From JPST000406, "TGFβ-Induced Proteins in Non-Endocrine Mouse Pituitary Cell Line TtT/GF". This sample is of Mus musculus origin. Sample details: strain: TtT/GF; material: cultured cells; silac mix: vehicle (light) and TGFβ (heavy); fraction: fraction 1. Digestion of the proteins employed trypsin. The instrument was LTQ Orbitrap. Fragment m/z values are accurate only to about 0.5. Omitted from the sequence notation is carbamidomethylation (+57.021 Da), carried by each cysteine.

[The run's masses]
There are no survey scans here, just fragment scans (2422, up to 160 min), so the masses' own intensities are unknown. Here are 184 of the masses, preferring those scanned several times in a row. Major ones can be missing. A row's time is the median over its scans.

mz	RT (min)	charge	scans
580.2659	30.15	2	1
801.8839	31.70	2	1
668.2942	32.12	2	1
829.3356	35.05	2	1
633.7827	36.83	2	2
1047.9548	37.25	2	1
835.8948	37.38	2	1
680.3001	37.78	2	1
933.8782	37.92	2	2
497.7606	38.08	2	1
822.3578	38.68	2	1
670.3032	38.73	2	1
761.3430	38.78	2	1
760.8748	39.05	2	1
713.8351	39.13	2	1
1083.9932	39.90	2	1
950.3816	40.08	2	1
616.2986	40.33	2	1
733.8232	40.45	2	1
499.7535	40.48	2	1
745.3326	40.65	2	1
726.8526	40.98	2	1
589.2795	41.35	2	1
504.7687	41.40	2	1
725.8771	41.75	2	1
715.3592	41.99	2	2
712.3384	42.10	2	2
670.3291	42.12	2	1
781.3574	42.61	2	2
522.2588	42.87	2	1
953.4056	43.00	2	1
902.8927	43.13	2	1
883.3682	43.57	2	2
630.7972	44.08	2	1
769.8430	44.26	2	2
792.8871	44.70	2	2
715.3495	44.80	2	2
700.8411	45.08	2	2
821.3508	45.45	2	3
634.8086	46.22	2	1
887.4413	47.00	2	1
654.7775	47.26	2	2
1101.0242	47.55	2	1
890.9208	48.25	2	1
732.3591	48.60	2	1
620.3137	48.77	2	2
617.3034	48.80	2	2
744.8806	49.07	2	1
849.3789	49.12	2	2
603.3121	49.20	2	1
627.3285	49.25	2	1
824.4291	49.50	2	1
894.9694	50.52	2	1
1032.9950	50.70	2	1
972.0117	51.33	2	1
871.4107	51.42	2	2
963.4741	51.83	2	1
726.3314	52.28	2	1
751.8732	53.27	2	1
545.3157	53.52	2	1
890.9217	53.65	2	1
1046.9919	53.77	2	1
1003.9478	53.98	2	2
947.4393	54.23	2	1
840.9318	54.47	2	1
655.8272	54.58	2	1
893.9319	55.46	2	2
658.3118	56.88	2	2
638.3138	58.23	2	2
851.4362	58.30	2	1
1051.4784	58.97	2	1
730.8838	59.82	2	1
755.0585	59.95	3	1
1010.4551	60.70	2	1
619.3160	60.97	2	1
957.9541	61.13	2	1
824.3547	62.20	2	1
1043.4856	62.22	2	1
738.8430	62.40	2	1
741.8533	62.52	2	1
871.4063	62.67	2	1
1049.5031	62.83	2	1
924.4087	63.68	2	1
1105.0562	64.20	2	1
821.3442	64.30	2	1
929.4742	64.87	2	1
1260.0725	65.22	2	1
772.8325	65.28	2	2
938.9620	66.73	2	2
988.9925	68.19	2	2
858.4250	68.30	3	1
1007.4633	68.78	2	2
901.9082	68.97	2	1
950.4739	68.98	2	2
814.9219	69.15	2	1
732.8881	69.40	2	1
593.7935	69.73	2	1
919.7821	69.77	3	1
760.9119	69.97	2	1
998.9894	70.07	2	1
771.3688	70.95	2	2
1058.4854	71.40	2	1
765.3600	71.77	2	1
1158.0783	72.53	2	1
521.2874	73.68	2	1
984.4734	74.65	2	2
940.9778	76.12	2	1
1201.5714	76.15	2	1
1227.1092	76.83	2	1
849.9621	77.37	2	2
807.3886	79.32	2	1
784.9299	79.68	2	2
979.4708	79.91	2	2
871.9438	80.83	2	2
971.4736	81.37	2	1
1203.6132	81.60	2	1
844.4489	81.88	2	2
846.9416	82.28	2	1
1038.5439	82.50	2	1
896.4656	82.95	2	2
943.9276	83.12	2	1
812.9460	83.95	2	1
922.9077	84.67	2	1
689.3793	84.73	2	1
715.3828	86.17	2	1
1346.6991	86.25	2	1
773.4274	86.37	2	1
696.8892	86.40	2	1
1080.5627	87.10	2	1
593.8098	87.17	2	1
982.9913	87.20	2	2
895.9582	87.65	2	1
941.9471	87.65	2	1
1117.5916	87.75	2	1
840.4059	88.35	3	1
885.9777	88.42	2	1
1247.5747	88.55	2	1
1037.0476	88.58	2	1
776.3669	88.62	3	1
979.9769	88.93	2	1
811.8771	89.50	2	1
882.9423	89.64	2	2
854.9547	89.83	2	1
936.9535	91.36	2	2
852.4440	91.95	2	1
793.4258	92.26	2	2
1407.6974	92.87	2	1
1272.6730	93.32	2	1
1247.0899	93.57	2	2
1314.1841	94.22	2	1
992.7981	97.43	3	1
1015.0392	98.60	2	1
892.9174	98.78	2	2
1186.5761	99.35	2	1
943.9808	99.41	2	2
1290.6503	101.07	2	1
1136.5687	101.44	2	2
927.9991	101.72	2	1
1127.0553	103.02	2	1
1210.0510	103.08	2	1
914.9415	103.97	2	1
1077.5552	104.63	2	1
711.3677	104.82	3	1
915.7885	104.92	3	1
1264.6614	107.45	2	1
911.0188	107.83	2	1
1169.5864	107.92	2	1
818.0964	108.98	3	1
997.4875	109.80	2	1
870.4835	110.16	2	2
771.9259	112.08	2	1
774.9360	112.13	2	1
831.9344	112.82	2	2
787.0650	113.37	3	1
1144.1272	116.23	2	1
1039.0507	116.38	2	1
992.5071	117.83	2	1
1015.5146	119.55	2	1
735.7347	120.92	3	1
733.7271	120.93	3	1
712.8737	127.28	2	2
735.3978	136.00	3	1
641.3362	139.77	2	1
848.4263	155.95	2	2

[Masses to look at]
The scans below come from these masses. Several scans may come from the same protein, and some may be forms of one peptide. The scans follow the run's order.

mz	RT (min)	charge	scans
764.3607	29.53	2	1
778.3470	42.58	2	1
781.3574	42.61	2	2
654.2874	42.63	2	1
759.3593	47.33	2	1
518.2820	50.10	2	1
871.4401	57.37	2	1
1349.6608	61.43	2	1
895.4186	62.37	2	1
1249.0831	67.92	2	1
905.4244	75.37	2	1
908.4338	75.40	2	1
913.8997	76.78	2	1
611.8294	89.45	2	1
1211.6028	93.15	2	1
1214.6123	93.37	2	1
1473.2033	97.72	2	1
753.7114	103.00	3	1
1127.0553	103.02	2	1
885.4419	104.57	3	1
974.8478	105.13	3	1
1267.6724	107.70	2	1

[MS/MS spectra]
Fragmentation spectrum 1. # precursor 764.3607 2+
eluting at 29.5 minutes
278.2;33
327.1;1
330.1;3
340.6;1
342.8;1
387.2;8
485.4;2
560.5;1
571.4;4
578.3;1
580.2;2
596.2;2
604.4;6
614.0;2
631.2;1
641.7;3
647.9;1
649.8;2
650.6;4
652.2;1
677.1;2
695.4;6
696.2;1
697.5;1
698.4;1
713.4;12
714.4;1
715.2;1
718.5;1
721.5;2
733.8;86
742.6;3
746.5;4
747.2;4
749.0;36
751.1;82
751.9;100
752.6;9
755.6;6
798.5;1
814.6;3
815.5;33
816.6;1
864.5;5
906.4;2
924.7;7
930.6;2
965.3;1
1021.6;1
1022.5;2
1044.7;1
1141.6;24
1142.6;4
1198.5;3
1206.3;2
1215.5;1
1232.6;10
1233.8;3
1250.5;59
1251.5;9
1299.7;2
Peaks accounted for:
278.2 → y2+
604.4 → y5+
815.5 → y7+
1141.6 → y10+
571.4 → y10++
650.6 → y12++
387.2 → b4+
713.4 → b7+
1250.5 → b12+
695.4 → b7-H2O+
1232.6 → b12-H2O+
755.6 → prec-H2O++
714.4 → b7+ 13C
816.6 → y7+ 13C
1142.6 → y10+ 13C
1251.5 → b12+ 13C
Top hit: VEGTPNDPNPNDPR(+6.02) (almost certain, 98%)
From: Mannose-1-phosphate guanylyltransferase regulatory subunit alpha (Gmppa, Q922H4)

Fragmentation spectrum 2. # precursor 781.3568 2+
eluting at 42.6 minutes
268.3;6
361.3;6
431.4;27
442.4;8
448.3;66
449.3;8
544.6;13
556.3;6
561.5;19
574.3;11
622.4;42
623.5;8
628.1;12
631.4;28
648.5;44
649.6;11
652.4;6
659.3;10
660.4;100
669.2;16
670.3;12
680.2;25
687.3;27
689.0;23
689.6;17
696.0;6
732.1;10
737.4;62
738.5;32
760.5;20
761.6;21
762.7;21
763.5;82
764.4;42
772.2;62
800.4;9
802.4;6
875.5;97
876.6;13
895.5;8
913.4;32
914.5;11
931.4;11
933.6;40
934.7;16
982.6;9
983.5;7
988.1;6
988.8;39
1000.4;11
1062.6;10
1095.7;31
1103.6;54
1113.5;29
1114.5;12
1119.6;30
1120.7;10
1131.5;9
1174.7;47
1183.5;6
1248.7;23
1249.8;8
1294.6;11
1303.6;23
Peaks accounted for:
268.3 → y2+
431.4 → y3+
631.4 → y5+
760.5 → y6+
875.5 → y7+
988.8 → y8+
1103.6 → y9+
1174.7 → y10+
1303.6 → y11+
652.4 → y11++
696.0 → y12++
574.3 → b6+
687.3 → b7+
802.4 → b8+
931.4 → b9+
1131.5 → b11+
1294.6 → b12+
442.4 → b5-NH3+
556.3 → b6-H2O+
913.4 → b9-H2O+
1000.4 → b10-H2O+
1113.5 → b11-H2O+
772.2 → prec-H2O++
876.6 → y7+ 13C
914.5 → b9-H2O+ 13C
Top hit: NGSEADIDESLYSR(+6.02) (almost certain, 99%)
From: Ubiquitin-like modifier-activating enzyme 1 (Uba1, Q02053)

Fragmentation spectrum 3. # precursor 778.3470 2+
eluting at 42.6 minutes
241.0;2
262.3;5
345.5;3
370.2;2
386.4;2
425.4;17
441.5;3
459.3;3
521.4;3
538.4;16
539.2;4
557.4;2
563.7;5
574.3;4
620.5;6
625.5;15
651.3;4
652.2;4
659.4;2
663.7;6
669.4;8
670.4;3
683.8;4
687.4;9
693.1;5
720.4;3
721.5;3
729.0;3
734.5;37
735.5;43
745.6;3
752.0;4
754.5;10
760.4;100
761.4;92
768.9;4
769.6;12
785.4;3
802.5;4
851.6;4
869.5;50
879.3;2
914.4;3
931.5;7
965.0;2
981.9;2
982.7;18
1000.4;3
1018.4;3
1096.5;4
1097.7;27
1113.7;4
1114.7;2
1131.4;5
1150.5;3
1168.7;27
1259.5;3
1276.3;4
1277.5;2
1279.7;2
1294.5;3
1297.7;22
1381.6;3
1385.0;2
Against scan 2, this peptide measures about 6.02 Da lighter. The peaks in common include scan 2's b6+, b7+, b8+, b9+ and b12+. Moved by the same mass: that scan's y2+ to 262.3, y3+ to 425.4, y5+ to 625.5, y6+ to 754.5, y7+ to 869.5.
Peaks accounted for:
262.3 → y2+
425.4 → y3+
538.4 → y4+
625.5 → y5+
754.5 → y6+
869.5 → y7+
982.7 → y8+
1097.7 → y9+
1168.7 → y10+
1297.7 → y11+
693.1 → y12++
721.5 → y13++
459.3 → b5+
574.3 → b6+
687.4 → b7+
802.5 → b8+
931.5 → b9+
1018.4 → b10+
1294.5 → b12+
1381.6 → b13+
521.4 → y4-NH3+
1279.7 → y11-H2O+
370.2 → b4-H2O+
557.4 → b6-NH3+
669.4 → b7-H2O+
785.4 → b8-NH3+
914.4 → b9-NH3+
1000.4 → b10-H2O+
659.4 → a7+
769.6 → prec-H2O++
539.2 → y4+ 13C
Top hit: NGSEADIDESLYSR (almost certain, 99%)
From: Ubiquitin-like modifier-activating enzyme 1 (Uba1, Q02053)

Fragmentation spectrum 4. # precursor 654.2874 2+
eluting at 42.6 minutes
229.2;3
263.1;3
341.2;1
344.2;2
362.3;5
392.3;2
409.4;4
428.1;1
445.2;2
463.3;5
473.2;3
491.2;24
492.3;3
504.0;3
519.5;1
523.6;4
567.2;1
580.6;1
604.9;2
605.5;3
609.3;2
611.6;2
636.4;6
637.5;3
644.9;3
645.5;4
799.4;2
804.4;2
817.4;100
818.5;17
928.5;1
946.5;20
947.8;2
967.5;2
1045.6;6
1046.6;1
Peaks accounted for:
341.2 → y2+
504.0 → y3+
605.5 → y4+
817.4 → y6+
409.4 → y6++
946.5 → y7+
1045.6 → y8+
523.6 → y8++
263.1 → b2+
362.3 → b3+
491.2 → b4+
804.4 → b7+
967.5 → b8+
344.2 → b3-H2O+
473.2 → b4-H2O+
463.3 → a4+
645.5 → prec-H2O++
492.3 → b4+ 13C
818.5 → y6+ 13C
1046.6 → y8+ 13C
Top hit: FDVEPDTYCR(+6.02) (almost certain, 99%)
From: Procollagen C-endopeptidase enhancer 1 (Pcolce, Q61398)

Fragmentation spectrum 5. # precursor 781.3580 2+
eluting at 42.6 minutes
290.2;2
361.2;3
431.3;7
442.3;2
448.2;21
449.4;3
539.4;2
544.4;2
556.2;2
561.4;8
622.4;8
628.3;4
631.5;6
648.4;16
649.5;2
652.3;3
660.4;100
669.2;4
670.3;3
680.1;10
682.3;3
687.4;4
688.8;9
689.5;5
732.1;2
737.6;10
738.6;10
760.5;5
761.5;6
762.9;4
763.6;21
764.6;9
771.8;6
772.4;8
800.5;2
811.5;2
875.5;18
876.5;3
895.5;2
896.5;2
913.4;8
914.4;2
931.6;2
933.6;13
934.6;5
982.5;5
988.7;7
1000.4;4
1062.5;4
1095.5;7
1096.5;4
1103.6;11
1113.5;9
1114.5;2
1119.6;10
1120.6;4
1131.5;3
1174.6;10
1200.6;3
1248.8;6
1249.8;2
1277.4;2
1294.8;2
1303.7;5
Same precursor as scan 2 and at about the same time. The peaks in common include that scan's b11+, y5+, y6+, y7+, y8+, y9+, y10+ and y11+.
Peaks accounted for:
544.4 → y4+
631.5 → y5+
760.5 → y6+
875.5 → y7+
988.7 → y8+
1103.6 → y9+
1174.6 → y10+
1303.7 → y11+
687.4 → b7+
931.6 → b9+
1131.5 → b11+
442.3 → b5-NH3+
556.2 → b6-H2O+
913.4 → b9-H2O+
1000.4 → b10-H2O+
1113.5 → b11-H2O+
772.4 → prec-H2O++
876.5 → y7+ 13C
Top hit: NGSEADIDESLYSR(+6.02) (almost certain, 99%)
From: Ubiquitin-like modifier-activating enzyme 1 (Uba1, Q02053)

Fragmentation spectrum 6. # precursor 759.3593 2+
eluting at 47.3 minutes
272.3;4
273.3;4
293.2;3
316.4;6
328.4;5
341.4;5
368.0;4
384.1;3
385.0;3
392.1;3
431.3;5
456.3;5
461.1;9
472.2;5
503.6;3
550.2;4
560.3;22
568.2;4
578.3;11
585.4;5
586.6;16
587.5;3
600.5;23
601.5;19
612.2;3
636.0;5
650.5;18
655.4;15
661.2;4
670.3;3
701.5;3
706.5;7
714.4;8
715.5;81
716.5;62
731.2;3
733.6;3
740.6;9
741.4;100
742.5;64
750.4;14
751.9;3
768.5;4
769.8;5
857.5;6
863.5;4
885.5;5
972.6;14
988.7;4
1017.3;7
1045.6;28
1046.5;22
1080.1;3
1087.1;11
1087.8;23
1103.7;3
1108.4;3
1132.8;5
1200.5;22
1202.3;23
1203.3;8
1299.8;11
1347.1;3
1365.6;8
Peaks accounted for:
316.4 → y2+
655.4 → y5+
742.5 → y6+
857.5 → y7+
972.6 → y8+
1087.8 → y9+
1200.5 → y10+
1299.8 → y11+
650.5 → y11++
431.3 → b4+
661.2 → b6+
863.5 → b8+
1202.3 → b11+
1365.6 → b12+
750.4 → prec-H2O++
1203.3 → b11+ 13C
Top hit: SMVLDDDSPEIYK(+6.02) (almost certain, 99%)
From: Nexilin (Nexn, Q7TPW1)

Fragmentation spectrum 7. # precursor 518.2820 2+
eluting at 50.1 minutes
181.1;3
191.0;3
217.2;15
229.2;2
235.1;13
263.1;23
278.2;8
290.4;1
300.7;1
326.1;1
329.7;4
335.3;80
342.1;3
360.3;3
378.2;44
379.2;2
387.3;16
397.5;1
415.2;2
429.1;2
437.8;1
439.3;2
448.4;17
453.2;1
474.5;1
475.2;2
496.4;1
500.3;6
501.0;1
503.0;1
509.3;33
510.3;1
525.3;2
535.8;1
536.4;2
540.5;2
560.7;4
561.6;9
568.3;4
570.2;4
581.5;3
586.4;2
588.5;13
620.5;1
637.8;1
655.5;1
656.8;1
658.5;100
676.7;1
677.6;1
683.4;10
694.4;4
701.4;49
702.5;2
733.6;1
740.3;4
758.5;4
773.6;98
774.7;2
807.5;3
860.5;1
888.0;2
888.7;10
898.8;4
Peaks accounted for:
181.1 → y1+
278.2 → y2+
335.3 → y3+
448.4 → y4+
561.6 → y5+
658.5 → y6+
329.7 → y6++
773.6 → y7+
387.3 → y7++
888.7 → y8+
263.1 → b2+
378.2 → b3+
588.5 → b5+
701.4 → b6+
758.5 → b7+
360.3 → b3-H2O+
683.4 → b6-H2O+
235.1 → a2+
509.3 → prec-H2O++
379.2 → b3+ 13C
702.5 → b6+ 13C
774.7 → y7+ 13C
Top hit: FDDPLLGPR(+6.02) (almost certain, 99%)
From: Leucine--tRNA ligase, cytoplasmic (Lars1, Q8BMJ2)

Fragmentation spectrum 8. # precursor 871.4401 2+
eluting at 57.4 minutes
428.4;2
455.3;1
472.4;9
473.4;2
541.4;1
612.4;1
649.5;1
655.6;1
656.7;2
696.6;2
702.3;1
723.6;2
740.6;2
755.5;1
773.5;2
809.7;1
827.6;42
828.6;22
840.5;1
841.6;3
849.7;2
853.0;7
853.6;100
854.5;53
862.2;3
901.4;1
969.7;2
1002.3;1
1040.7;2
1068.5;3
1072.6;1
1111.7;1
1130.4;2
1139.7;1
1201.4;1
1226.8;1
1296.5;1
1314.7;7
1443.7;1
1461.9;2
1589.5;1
Peaks accounted for:
428.4 → y3+
841.6 → y7+
969.7 → y8+
1040.7 → y9+
1314.7 → b13+
Top hit: DADLTDAAQTQALFQK(+6.02) (highly likely, 90%)
From: GDP-L-fucose synthase (Gfus, P23591)

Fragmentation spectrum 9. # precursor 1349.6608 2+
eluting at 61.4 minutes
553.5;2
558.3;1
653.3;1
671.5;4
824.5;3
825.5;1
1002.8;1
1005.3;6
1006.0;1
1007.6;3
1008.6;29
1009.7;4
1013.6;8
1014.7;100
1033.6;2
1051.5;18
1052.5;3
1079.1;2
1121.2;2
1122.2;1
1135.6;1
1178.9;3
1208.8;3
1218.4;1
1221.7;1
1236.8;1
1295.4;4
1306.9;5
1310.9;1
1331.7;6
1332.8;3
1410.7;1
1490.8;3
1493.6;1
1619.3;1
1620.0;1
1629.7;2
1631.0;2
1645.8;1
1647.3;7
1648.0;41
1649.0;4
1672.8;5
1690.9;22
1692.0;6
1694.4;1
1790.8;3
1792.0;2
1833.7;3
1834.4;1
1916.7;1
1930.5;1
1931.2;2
Peaks accounted for:
553.5 → y5+
1008.6 → y9+
1208.8 → y11+
1648.0 → y16+
824.5 → y16++
1931.2 → y19+
1014.7 → y20++
671.5 → b6+
1051.5 → b10+
1490.8 → b15+
1690.9 → b17+
1629.7 → y16-H2O+
1033.6 → b10-H2O+
1672.8 → b17-H2O+
1009.7 → y9+ 13C
1052.5 → b10+ 13C
1649.0 → y16+ 13C
1692.0 → b17+ 13C
Top hit: LLDSLEPPGEPGPSTSIPENDTVDGR(+6.02) (almost certain, 99%)
From: TFG protein (Tfg, Q9Z1A1)

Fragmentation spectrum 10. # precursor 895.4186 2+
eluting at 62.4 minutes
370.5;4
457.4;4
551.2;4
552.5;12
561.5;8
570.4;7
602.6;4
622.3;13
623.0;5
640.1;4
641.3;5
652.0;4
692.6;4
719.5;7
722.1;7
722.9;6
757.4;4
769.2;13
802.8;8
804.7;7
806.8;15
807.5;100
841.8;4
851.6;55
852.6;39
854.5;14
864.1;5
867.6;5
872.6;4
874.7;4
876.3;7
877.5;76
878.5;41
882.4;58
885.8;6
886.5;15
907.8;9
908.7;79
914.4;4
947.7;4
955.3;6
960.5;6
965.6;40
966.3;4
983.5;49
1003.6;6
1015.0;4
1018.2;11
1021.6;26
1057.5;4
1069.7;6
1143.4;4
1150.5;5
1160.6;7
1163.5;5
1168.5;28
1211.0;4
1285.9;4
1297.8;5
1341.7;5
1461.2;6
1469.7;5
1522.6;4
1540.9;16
Peaks accounted for:
807.5 → y7+
908.7 → y8+
1021.6 → y9+
1168.5 → y10+
1297.8 → y11+
622.3 → b5+
769.2 → b6+
882.4 → b7+
983.5 → b8+
1469.7 → b12+
1540.9 → b13+
561.5 → y5-H2O+
1003.6 → y9-H2O+
965.6 → b8-H2O+
1522.6 → b13-H2O+
854.5 → a7+
886.5 → prec-H2O++
Top hit: AEEYEFLTPMEEAPK(+6.02) (almost certain, 99%)
From: Rho GDP-dissociation inhibitor 1 (Arhgdia, Q99PT1)

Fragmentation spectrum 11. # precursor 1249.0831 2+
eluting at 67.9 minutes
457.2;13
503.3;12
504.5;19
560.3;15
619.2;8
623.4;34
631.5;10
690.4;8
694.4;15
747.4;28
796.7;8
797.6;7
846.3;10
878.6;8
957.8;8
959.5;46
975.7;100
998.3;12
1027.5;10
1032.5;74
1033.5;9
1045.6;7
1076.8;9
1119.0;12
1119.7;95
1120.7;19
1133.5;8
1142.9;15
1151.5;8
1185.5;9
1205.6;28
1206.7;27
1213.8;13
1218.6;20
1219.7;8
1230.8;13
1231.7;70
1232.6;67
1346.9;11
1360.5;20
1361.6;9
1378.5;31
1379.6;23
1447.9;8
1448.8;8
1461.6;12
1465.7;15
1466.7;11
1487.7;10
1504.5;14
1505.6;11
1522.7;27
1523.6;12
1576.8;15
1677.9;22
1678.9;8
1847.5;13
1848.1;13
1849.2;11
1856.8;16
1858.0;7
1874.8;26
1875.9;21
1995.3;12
Peaks accounted for:
623.4 → y5+
694.4 → y6+
878.6 → y8+
975.7 → y9+
1032.5 → y10+
1119.7 → y11+
1218.6 → y12+
1346.9 → y13+
1461.6 → y14+
1576.8 → y15+
1677.9 → y16+
1848.1 → y18+
998.3 → y19++
1142.9 → y22++
503.3 → b5+
1151.5 → b11+
1378.5 → b13+
1465.7 → b14+
1522.7 → b15+
1874.8 → b19+
957.8 → y9-H2O+
690.4 → b7-NH3+
1133.5 → b11-H2O+
1447.9 → b14-H2O+
1448.8 → b14-NH3+
1856.8 → b19-H2O+
1033.5 → y10+ 13C
1120.7 → y11+ 13C
1219.7 → y12+ 13C
1379.6 → b13+ 13C
1466.7 → b14+ 13C
1523.6 → b15+ 13C
1678.9 → y16+ 13C
1849.2 → y18+ 13C
1875.9 → b19+ 13C
Top hit: NVMSAFGLTDDQVSGPPSAPTEDR(+6.02) (almost certain, 99%)
From: TFG protein (Tfg, Q9Z1A1)

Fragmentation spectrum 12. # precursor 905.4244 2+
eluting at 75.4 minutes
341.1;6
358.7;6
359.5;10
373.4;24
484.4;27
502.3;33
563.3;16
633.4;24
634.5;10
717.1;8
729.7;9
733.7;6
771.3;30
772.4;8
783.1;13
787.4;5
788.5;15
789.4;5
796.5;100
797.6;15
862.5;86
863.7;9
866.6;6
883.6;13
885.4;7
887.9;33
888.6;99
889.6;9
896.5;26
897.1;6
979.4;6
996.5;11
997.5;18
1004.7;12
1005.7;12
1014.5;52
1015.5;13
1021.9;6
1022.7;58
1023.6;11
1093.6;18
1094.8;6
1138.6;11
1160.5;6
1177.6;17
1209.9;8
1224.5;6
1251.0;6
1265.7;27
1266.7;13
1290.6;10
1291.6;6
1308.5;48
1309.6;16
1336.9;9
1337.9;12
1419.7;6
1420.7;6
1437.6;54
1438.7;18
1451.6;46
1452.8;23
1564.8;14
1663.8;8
Peaks accounted for:
373.4 → y3+
502.3 → y4+
633.4 → y5+
796.5 → y6+
1022.7 → y8+
1093.6 → y9+
1265.7 → y11+
1336.9 → y12+
1451.6 → y13+
1564.8 → y14+
783.1 → y14++
359.5 → b3+
788.5 → b8+
1014.5 → b10+
1177.6 → b11+
1308.5 → b12+
1437.6 → b13+
1663.8 → b15+
484.4 → y4-H2O+
341.1 → b3-H2O+
771.3 → b8-NH3+
996.5 → b10-H2O+
997.5 → b10-NH3+
1160.5 → b11-NH3+
1290.6 → b12-H2O+
1419.7 → b13-H2O+
896.5 → prec-H2O++
634.5 → y5+ 13C
772.4 → b8-NH3+ 13C
789.4 → b8+ 13C
797.6 → y6+ 13C
1015.5 → b10+ 13C
1023.6 → y8+ 13C
1094.8 → y9+ 13C
1266.7 → y11+ 13C
1309.6 → b12+ 13C
1438.7 → b13+ 13C
1452.8 → y13+ 13C
Top hit: NMIDAGDALIYMEPEK (almost certain, 99%)
From: Leucine--tRNA ligase, cytoplasmic (Lars1, Q8BMJ2)

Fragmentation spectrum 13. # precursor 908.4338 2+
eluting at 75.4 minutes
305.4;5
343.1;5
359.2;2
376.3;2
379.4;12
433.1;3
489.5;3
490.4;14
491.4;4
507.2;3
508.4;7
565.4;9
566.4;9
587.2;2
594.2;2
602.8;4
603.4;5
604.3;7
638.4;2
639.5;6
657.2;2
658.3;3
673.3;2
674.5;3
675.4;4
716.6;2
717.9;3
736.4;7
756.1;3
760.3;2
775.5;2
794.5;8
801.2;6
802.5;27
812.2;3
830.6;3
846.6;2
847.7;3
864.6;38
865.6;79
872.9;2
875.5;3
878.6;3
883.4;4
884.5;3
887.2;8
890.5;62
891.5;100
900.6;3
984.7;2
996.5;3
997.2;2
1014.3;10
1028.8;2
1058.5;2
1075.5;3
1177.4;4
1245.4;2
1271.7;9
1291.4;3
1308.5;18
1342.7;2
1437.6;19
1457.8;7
Relative to scan 12, this peptide measures about 6.02 Da heavier. Recurring here: that scan's b3+, b10+, b11+, b12+ and b13+. Moved by the same mass: scan 12's y3+ to 379.4, y4+ to 508.4, y5+ to 639.5, y6+ to 802.5, y11+ to 1271.7.
Peaks accounted for:
379.4 → y3+
508.4 → y4+
639.5 → y5+
802.5 → y6+
1271.7 → y11+
1342.7 → y12+
1457.8 → y13+
359.2 → b3+
1014.3 → b10+
1177.4 → b11+
1308.5 → b12+
1437.6 → b13+
490.4 → y4-H2O+
883.4 → b9-H2O+
996.5 → b10-H2O+
Top hit: NMIDAGDALIYMEPEK(+6.02) (almost certain, 99%)
From: Leucine--tRNA ligase, cytoplasmic (Lars1, Q8BMJ2)

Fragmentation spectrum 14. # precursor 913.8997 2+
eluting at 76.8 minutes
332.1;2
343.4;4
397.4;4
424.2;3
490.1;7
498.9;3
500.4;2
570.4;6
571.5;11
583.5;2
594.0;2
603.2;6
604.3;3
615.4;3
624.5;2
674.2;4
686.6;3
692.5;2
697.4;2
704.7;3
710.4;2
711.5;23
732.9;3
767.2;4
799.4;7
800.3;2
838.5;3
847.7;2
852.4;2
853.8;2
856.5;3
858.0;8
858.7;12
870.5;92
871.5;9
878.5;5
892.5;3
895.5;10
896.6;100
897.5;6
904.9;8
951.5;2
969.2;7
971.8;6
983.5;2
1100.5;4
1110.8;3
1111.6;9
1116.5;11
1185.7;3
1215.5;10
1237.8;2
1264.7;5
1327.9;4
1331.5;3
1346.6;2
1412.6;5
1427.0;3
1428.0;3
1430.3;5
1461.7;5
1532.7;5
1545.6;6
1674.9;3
Peaks accounted for:
397.4 → y3+
624.5 → y5+
711.5 → y6+
858.7 → y7+
1100.5 → y9+
1215.5 → y10+
1346.6 → y11+
1461.7 → y12+
1532.7 → y13+
856.5 → b7+
1116.5 → b9+
1331.5 → b11+
1545.6 → b13+
1674.9 → b14+
951.5 → b8-H2O+
1412.6 → b12-H2O+
904.9 → prec-H2O++
Top hit: YMADMDELFSQVDEK(+6.02) (almost certain, 99%)
From: E3 ubiquitin-protein ligase CHIP (Stub1, Q9WUD1)

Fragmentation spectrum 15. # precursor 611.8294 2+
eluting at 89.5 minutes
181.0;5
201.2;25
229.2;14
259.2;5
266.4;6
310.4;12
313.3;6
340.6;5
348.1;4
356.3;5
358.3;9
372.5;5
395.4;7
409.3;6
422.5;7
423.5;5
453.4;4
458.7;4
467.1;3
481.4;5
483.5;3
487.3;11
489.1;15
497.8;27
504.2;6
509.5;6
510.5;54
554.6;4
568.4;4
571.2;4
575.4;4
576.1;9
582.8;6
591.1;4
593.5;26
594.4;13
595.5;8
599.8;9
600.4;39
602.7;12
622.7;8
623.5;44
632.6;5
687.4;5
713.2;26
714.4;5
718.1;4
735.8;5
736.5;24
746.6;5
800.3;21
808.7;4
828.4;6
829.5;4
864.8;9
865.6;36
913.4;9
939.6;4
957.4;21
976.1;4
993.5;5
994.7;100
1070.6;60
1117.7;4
Peaks accounted for:
266.4 → y2+
395.4 → y3+
510.5 → y4+
623.5 → y5+
736.5 → y6+
865.6 → y7+
994.7 → y8+
497.8 → y8++
554.6 → y9++
229.2 → b2+
358.3 → b3+
487.3 → b4+
600.4 → b5+
828.4 → b7+
957.4 → b8+
1070.6 → b9+
489.1 → y8-H2O++
939.6 → b8-H2O+
201.2 → a2+
829.5 → b7+ 13C
Top hit: DIEEIIDELK(+6.02) (almost certain, 99%)
From: NADH dehydrogenase [ubiquinone] flavoprotein 2, mitochondrial (Ndufv2, Q9D6J6)

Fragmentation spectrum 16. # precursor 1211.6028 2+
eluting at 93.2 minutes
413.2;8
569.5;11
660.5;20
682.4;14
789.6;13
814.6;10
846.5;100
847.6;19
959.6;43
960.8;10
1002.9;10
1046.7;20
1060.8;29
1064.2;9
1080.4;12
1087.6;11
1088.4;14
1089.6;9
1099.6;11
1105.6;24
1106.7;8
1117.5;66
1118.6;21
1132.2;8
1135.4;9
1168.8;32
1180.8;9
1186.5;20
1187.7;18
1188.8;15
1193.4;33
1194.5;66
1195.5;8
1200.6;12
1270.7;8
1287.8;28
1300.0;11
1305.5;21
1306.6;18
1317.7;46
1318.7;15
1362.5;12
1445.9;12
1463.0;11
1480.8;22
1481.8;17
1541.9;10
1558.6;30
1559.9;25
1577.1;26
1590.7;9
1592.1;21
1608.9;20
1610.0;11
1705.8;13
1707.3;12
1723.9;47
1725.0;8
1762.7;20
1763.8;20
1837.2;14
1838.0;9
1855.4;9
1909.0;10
Peaks accounted for:
660.5 → y6+
789.6 → y7+
846.5 → y8+
959.6 → y9+
1060.8 → y10+
1117.5 → y11+
1317.7 → y13+
1480.8 → y14+
1608.9 → y15+
1723.9 → y16+
814.6 → b8+
1105.6 → b10+
1362.5 → b13+
1577.1 → b15+
1762.7 → b17+
1099.6 → y11-H2O+
1200.6 → y12-H2O+
569.5 → b6-NH3+
682.4 → b7-NH3+
1087.6 → b10-H2O+
1088.4 → b10-NH3+
1186.5 → b11-H2O+
1287.8 → b12-H2O+
1559.9 → b15-NH3+
847.6 → y8+ 13C
960.8 → y9+ 13C
1089.6 → b10-NH3+ 13C
1106.7 → b10+ 13C
1118.6 → y11+ 13C
1187.7 → b11-H2O+ 13C
1318.7 → y13+ 13C
1481.8 → y14+ 13C
1610.0 → y15+ 13C
1725.0 → y16+ 13C
1763.8 → b17+ 13C
Top hit: AEISNAIDQYVTGTIGEGEDLVK (almost certain, 99%)
From: Bifunctional purine biosynthesis protein ATIC (Atic, Q9CWJ9)

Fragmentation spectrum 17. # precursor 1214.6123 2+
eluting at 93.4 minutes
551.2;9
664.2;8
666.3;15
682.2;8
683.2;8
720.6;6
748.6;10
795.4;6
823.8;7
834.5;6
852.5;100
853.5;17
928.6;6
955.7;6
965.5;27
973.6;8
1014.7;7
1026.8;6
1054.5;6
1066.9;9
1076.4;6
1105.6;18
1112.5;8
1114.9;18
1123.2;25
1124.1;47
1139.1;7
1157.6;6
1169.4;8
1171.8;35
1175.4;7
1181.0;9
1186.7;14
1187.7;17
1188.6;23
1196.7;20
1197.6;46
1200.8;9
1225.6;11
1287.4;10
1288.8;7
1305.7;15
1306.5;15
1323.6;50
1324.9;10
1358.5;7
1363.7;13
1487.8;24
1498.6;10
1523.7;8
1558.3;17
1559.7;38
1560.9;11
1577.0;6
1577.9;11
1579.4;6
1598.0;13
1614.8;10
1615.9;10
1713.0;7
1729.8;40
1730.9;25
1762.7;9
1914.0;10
Compared with scan 16, the neutral mass is about 6.02 Da heavier. Recurring here: scan 16's b17+. Moved by the same mass: scan 16's y6+ to 666.3, y7+ to 795.4, y8+ to 852.5, y9+ to 965.5, y13+ to 1323.6.
Peaks accounted for:
666.3 → y6+
795.4 → y7+
852.5 → y8+
965.5 → y9+
1323.6 → y13+
1614.8 → y15+
1729.8 → y16+
1914.0 → y18+
1014.7 → y19++
1762.7 → b17+
834.5 → y8-H2O+
682.2 → b7-NH3+
1559.7 → b15-NH3+
1305.7 → b12+ or y13-H2O+
853.5 → y8+ 13C
1560.9 → b15-NH3+ 13C
1615.9 → y15+ 13C
1730.9 → y16+ 13C
Top hit: AEISNAIDQYVTGTIGEGEDLVK(+6.02) (almost certain, 99%)
From: Bifunctional purine biosynthesis protein ATIC (Atic, Q9CWJ9)

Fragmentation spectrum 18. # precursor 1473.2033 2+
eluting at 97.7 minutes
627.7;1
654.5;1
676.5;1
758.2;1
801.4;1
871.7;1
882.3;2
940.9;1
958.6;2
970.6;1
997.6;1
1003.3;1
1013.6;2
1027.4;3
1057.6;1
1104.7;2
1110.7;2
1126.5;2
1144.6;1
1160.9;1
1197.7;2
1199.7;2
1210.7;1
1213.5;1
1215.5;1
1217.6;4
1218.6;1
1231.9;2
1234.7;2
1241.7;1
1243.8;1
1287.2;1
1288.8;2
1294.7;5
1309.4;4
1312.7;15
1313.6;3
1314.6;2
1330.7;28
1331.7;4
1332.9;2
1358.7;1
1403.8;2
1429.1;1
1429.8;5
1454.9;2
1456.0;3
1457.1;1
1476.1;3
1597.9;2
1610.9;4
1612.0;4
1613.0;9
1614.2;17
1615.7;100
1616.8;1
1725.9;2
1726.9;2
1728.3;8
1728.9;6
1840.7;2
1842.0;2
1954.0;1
Peaks accounted for:
1288.8 → y11+
1403.8 → y12+
1615.7 → y14+
1728.9 → y15+
1217.6 → b12+
1330.7 → b13+
1597.9 → y14-H2O+
1234.7 → y22-H2O++
1199.7 → b12-H2O+
1312.7 → b13-H2O+
1218.6 → b12+ 13C
1313.6 → b13-H2O+ 13C
1331.7 → b13+ 13C
1616.8 → y14+ 13C
Top hit: VADSSPFASELLIPDDCFVLDNGLCGK(+6.02) (highly likely, 90%)
From: Macrophage-capping protein (Capg, Q99LB4)

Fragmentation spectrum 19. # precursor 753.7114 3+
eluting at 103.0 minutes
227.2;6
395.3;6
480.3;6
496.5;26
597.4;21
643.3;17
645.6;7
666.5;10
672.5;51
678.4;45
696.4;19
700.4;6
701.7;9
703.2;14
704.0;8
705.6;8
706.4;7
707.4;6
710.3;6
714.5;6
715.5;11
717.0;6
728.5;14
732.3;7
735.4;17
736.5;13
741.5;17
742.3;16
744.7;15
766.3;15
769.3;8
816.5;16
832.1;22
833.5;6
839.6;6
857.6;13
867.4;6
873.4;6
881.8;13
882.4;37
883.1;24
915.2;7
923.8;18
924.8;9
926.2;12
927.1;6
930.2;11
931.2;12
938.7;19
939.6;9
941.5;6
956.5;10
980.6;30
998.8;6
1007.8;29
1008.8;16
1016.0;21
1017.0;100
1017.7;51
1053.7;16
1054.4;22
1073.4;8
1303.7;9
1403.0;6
Peaks accounted for:
395.3 → y3+
496.5 → y4+
597.4 → y5+
728.5 → y6+
857.6 → y7+
956.5 → y8+
717.0 → y12++
1017.0 → y17++
227.2 → b2+
1303.7 → b11+
701.7 → b12++
766.3 → b13++
832.1 → b14++
882.4 → b15++
1054.4 → b18++
710.3 → y6-H2O+
643.3 → b11-H2O++
873.4 → b15-H2O++
923.8 → b16-H2O++
980.6 → b17-H2O++
1073.4 → y18++ or b9+
Top hit: LIPEMDQVFTEVEMTTLEK(+6.02) (almost certain, 99%)
From: Hypoxia up-regulated protein 1 (Hyou1, Q9JKR6)

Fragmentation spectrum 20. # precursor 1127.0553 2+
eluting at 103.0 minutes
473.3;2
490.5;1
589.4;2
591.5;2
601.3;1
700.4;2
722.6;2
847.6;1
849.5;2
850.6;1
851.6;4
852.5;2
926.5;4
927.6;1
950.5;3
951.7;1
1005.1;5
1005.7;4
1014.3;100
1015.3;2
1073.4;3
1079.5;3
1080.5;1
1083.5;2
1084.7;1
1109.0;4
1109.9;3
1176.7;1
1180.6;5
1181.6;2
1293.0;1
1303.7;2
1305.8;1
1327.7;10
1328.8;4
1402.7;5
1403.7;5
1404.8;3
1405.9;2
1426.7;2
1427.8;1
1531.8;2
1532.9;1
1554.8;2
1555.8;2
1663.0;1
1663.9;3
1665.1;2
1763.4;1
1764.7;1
Relative to scan 19, this peptide measures about 6.02 Da lighter. Recurring here: that scan's b11+. Shifted by that mass, divided by the ion's charge: scan 19's y6+ to 722.6, y7+ to 851.6, y8+ to 950.5, y17++ to 1014.3.
Peaks accounted for:
722.6 → y6+
851.6 → y7+
950.5 → y8+
1079.5 → y9+
1180.6 → y10+
1327.7 → y11+
1426.7 → y12+
1554.8 → y13+
1014.3 → y17++
926.5 → b8+
1073.4 → b9+
1303.7 → b11+
1402.7 → b12+
1005.1 → y17-H2O++
852.5 → y7+ 13C
927.6 → b8+ 13C
951.7 → y8+ 13C
1080.5 → y9+ 13C
1181.6 → y10+ 13C
1328.8 → y11+ 13C
1403.7 → b12+ 13C
1427.8 → y12+ 13C
1555.8 → y13+ 13C
Top hit: LIPEMDQVFTEVEMTTLEK (almost certain, 99%)
From: Hypoxia up-regulated protein 1 (Hyou1, Q9JKR6)

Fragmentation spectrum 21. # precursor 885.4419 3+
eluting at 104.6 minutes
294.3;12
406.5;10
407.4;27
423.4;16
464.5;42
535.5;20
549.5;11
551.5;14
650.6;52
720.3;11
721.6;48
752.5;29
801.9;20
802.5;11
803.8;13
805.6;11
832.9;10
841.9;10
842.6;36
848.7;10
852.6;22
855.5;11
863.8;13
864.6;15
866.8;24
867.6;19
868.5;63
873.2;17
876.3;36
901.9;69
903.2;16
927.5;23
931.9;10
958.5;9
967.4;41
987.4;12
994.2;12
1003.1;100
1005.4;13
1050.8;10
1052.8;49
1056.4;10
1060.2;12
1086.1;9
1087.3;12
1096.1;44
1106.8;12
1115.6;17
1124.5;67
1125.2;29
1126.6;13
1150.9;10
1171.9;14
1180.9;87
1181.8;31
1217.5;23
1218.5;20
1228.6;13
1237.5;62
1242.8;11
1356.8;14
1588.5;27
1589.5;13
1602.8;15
Peaks accounted for:
294.3 → y2+
407.4 → y3+
464.5 → y4+
535.5 → y5+
650.6 → y6+
721.6 → y7+
852.6 → y8+
1052.8 → y10+
864.6 → y16++
1050.8 → y20++
1086.1 → y21++
927.5 → b10+
1242.8 → b13+
1356.8 → b14+
752.5 → b15++
1602.8 → b16+
801.9 → b16++
866.8 → b17++
901.9 → b18++
967.4 → b19++
1003.1 → b20++
1096.1 → b22++
1124.5 → b23++
1180.9 → b24++
1237.5 → b25++
855.5 → y16-H2O++
958.5 → b19-H2O++
994.2 → b20-H2O++
1087.3 → b22-H2O++
1115.6 → b23-H2O++
Top hit: LALADAGDTVEDANFVEAMADAGILR(+6.02) (almost certain, 99%)
From: Leucine--tRNA ligase, cytoplasmic (Lars1, Q8BMJ2)

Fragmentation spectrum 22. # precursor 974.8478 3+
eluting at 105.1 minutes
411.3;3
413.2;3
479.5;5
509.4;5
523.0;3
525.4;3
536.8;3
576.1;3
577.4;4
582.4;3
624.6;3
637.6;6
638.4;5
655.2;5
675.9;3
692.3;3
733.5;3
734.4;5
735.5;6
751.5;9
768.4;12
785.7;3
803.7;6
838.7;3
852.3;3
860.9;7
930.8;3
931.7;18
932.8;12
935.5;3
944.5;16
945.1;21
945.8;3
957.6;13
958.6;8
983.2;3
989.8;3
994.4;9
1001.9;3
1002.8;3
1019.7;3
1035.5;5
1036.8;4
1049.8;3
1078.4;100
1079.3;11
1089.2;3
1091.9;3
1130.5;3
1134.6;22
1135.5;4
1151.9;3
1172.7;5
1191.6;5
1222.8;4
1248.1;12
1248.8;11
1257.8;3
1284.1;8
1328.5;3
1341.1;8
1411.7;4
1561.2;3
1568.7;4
Peaks accounted for:
838.7 → y14++
994.4 → y17++
1078.4 → y19++
1248.1 → y22++
1341.1 → y24++
655.2 → b6+
768.4 → b7+
1035.5 → b10+
751.5 → b7-NH3+
1134.6 → y20++ or y10-NH3+
Top hit: IENANLIPAVPDDK(+6.02)FQDLLDAVWADK(+6.02) (almost certain, 99%)
From: Thrombospondin-1 (Thbs1, P35441)

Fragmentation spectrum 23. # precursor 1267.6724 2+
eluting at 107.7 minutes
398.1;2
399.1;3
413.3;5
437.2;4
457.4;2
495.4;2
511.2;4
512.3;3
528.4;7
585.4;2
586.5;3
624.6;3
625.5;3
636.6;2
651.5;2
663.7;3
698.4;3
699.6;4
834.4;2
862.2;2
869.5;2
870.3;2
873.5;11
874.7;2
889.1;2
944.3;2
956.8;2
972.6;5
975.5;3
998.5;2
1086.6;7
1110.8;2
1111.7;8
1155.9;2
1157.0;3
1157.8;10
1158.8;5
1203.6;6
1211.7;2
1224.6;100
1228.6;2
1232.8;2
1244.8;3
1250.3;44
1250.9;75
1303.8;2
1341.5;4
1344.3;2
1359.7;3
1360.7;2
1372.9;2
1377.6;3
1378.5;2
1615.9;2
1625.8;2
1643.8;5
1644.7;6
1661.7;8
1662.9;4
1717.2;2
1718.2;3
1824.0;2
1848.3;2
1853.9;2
Peaks accounted for:
437.2 → y4+
873.5 → y8+
972.6 → y9+
1086.6 → y10+
1157.8 → y11+
1615.9 → y15+
1377.6 → b12+
1661.7 → b15+
1359.7 → b12-H2O+
1643.8 → b15-H2O+
1853.9 → b17-H2O+
874.7 → y8+ 13C
1158.8 → y11+ 13C
1360.7 → b12-H2O+ 13C
1378.5 → b12+ 13C
1662.9 → b15+ 13C
Top hit: EELDSLMTDETIANVPILILGNK(+6.02) (highly likely, 90%)
From: Small COPII coat GTPase SAR1B (Sar1b, Q9CQC9)

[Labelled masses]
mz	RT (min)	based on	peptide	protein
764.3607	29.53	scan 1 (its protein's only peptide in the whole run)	VEGTPNDPNPNDPR(+6.02)	Gmppa (rests on one peptide)
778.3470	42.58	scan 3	NGSEADIDESLYSR	Uba1
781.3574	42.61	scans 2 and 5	NGSEADIDESLYSR(+6.02)	Uba1
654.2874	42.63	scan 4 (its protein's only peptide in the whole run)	FDVEPDTYCR(+6.02)	Pcolce (rests on one peptide)
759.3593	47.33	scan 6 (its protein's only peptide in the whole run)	SMVLDDDSPEIYK(+6.02)	Nexn (rests on one peptide)
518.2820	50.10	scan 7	FDDPLLGPR(+6.02)	Lars1
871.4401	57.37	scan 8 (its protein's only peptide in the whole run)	DADLTDAAQTQALFQK(+6.02)	Gfus (rests on one peptide)
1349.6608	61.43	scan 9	LLDSLEPPGEPGPSTSIPENDTVDGR(+6.02)	Tfg
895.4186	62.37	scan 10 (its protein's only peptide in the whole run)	AEEYEFLTPMEEAPK(+6.02)	Arhgdia (rests on one peptide)
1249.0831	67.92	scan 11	NVMSAFGLTDDQVSGPPSAPTEDR(+6.02)	Tfg
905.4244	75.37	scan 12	NMIDAGDALIYMEPEK	Lars1
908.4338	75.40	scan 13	NMIDAGDALIYMEPEK(+6.02)	Lars1
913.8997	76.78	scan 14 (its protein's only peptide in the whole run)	YMADMDELFSQVDEK(+6.02)	Stub1 (rests on one peptide)
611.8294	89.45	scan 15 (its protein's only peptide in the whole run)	DIEEIIDELK(+6.02)	Ndufv2 (rests on one peptide)
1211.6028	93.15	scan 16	AEISNAIDQYVTGTIGEGEDLVK	Atic
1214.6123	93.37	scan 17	AEISNAIDQYVTGTIGEGEDLVK(+6.02)	Atic
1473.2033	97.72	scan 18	VADSSPFASELLIPDDCFVLDNGLCGK(+6.02)	Capg
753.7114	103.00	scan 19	LIPEMDQVFTEVEMTTLEK(+6.02)	Hyou1
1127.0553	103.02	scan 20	LIPEMDQVFTEVEMTTLEK	Hyou1
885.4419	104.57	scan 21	LALADAGDTVEDANFVEAMADAGILR(+6.02)	Lars1
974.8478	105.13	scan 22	IENANLIPAVPDDK(+6.02)FQDLLDAVWADK(+6.02)	Thbs1
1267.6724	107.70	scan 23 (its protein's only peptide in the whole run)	EELDSLMTDETIANVPILILGNK(+6.02)	Sar1b (rests on one peptide)

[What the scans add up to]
- Scans 7, 12, 13 and 21: 3 peptides of Leucine--tRNA ligase, cytoplasmic (Lars1, Q8BMJ2). These scans cover residues 499-514, 743-768 and 1120-1128 of its 1178 residues.
- Scans 9 and 11: 2 peptides of TFG protein (Tfg, Q9Z1A1). These scans cover residues 119-144 and 181-204 of its 397 residues.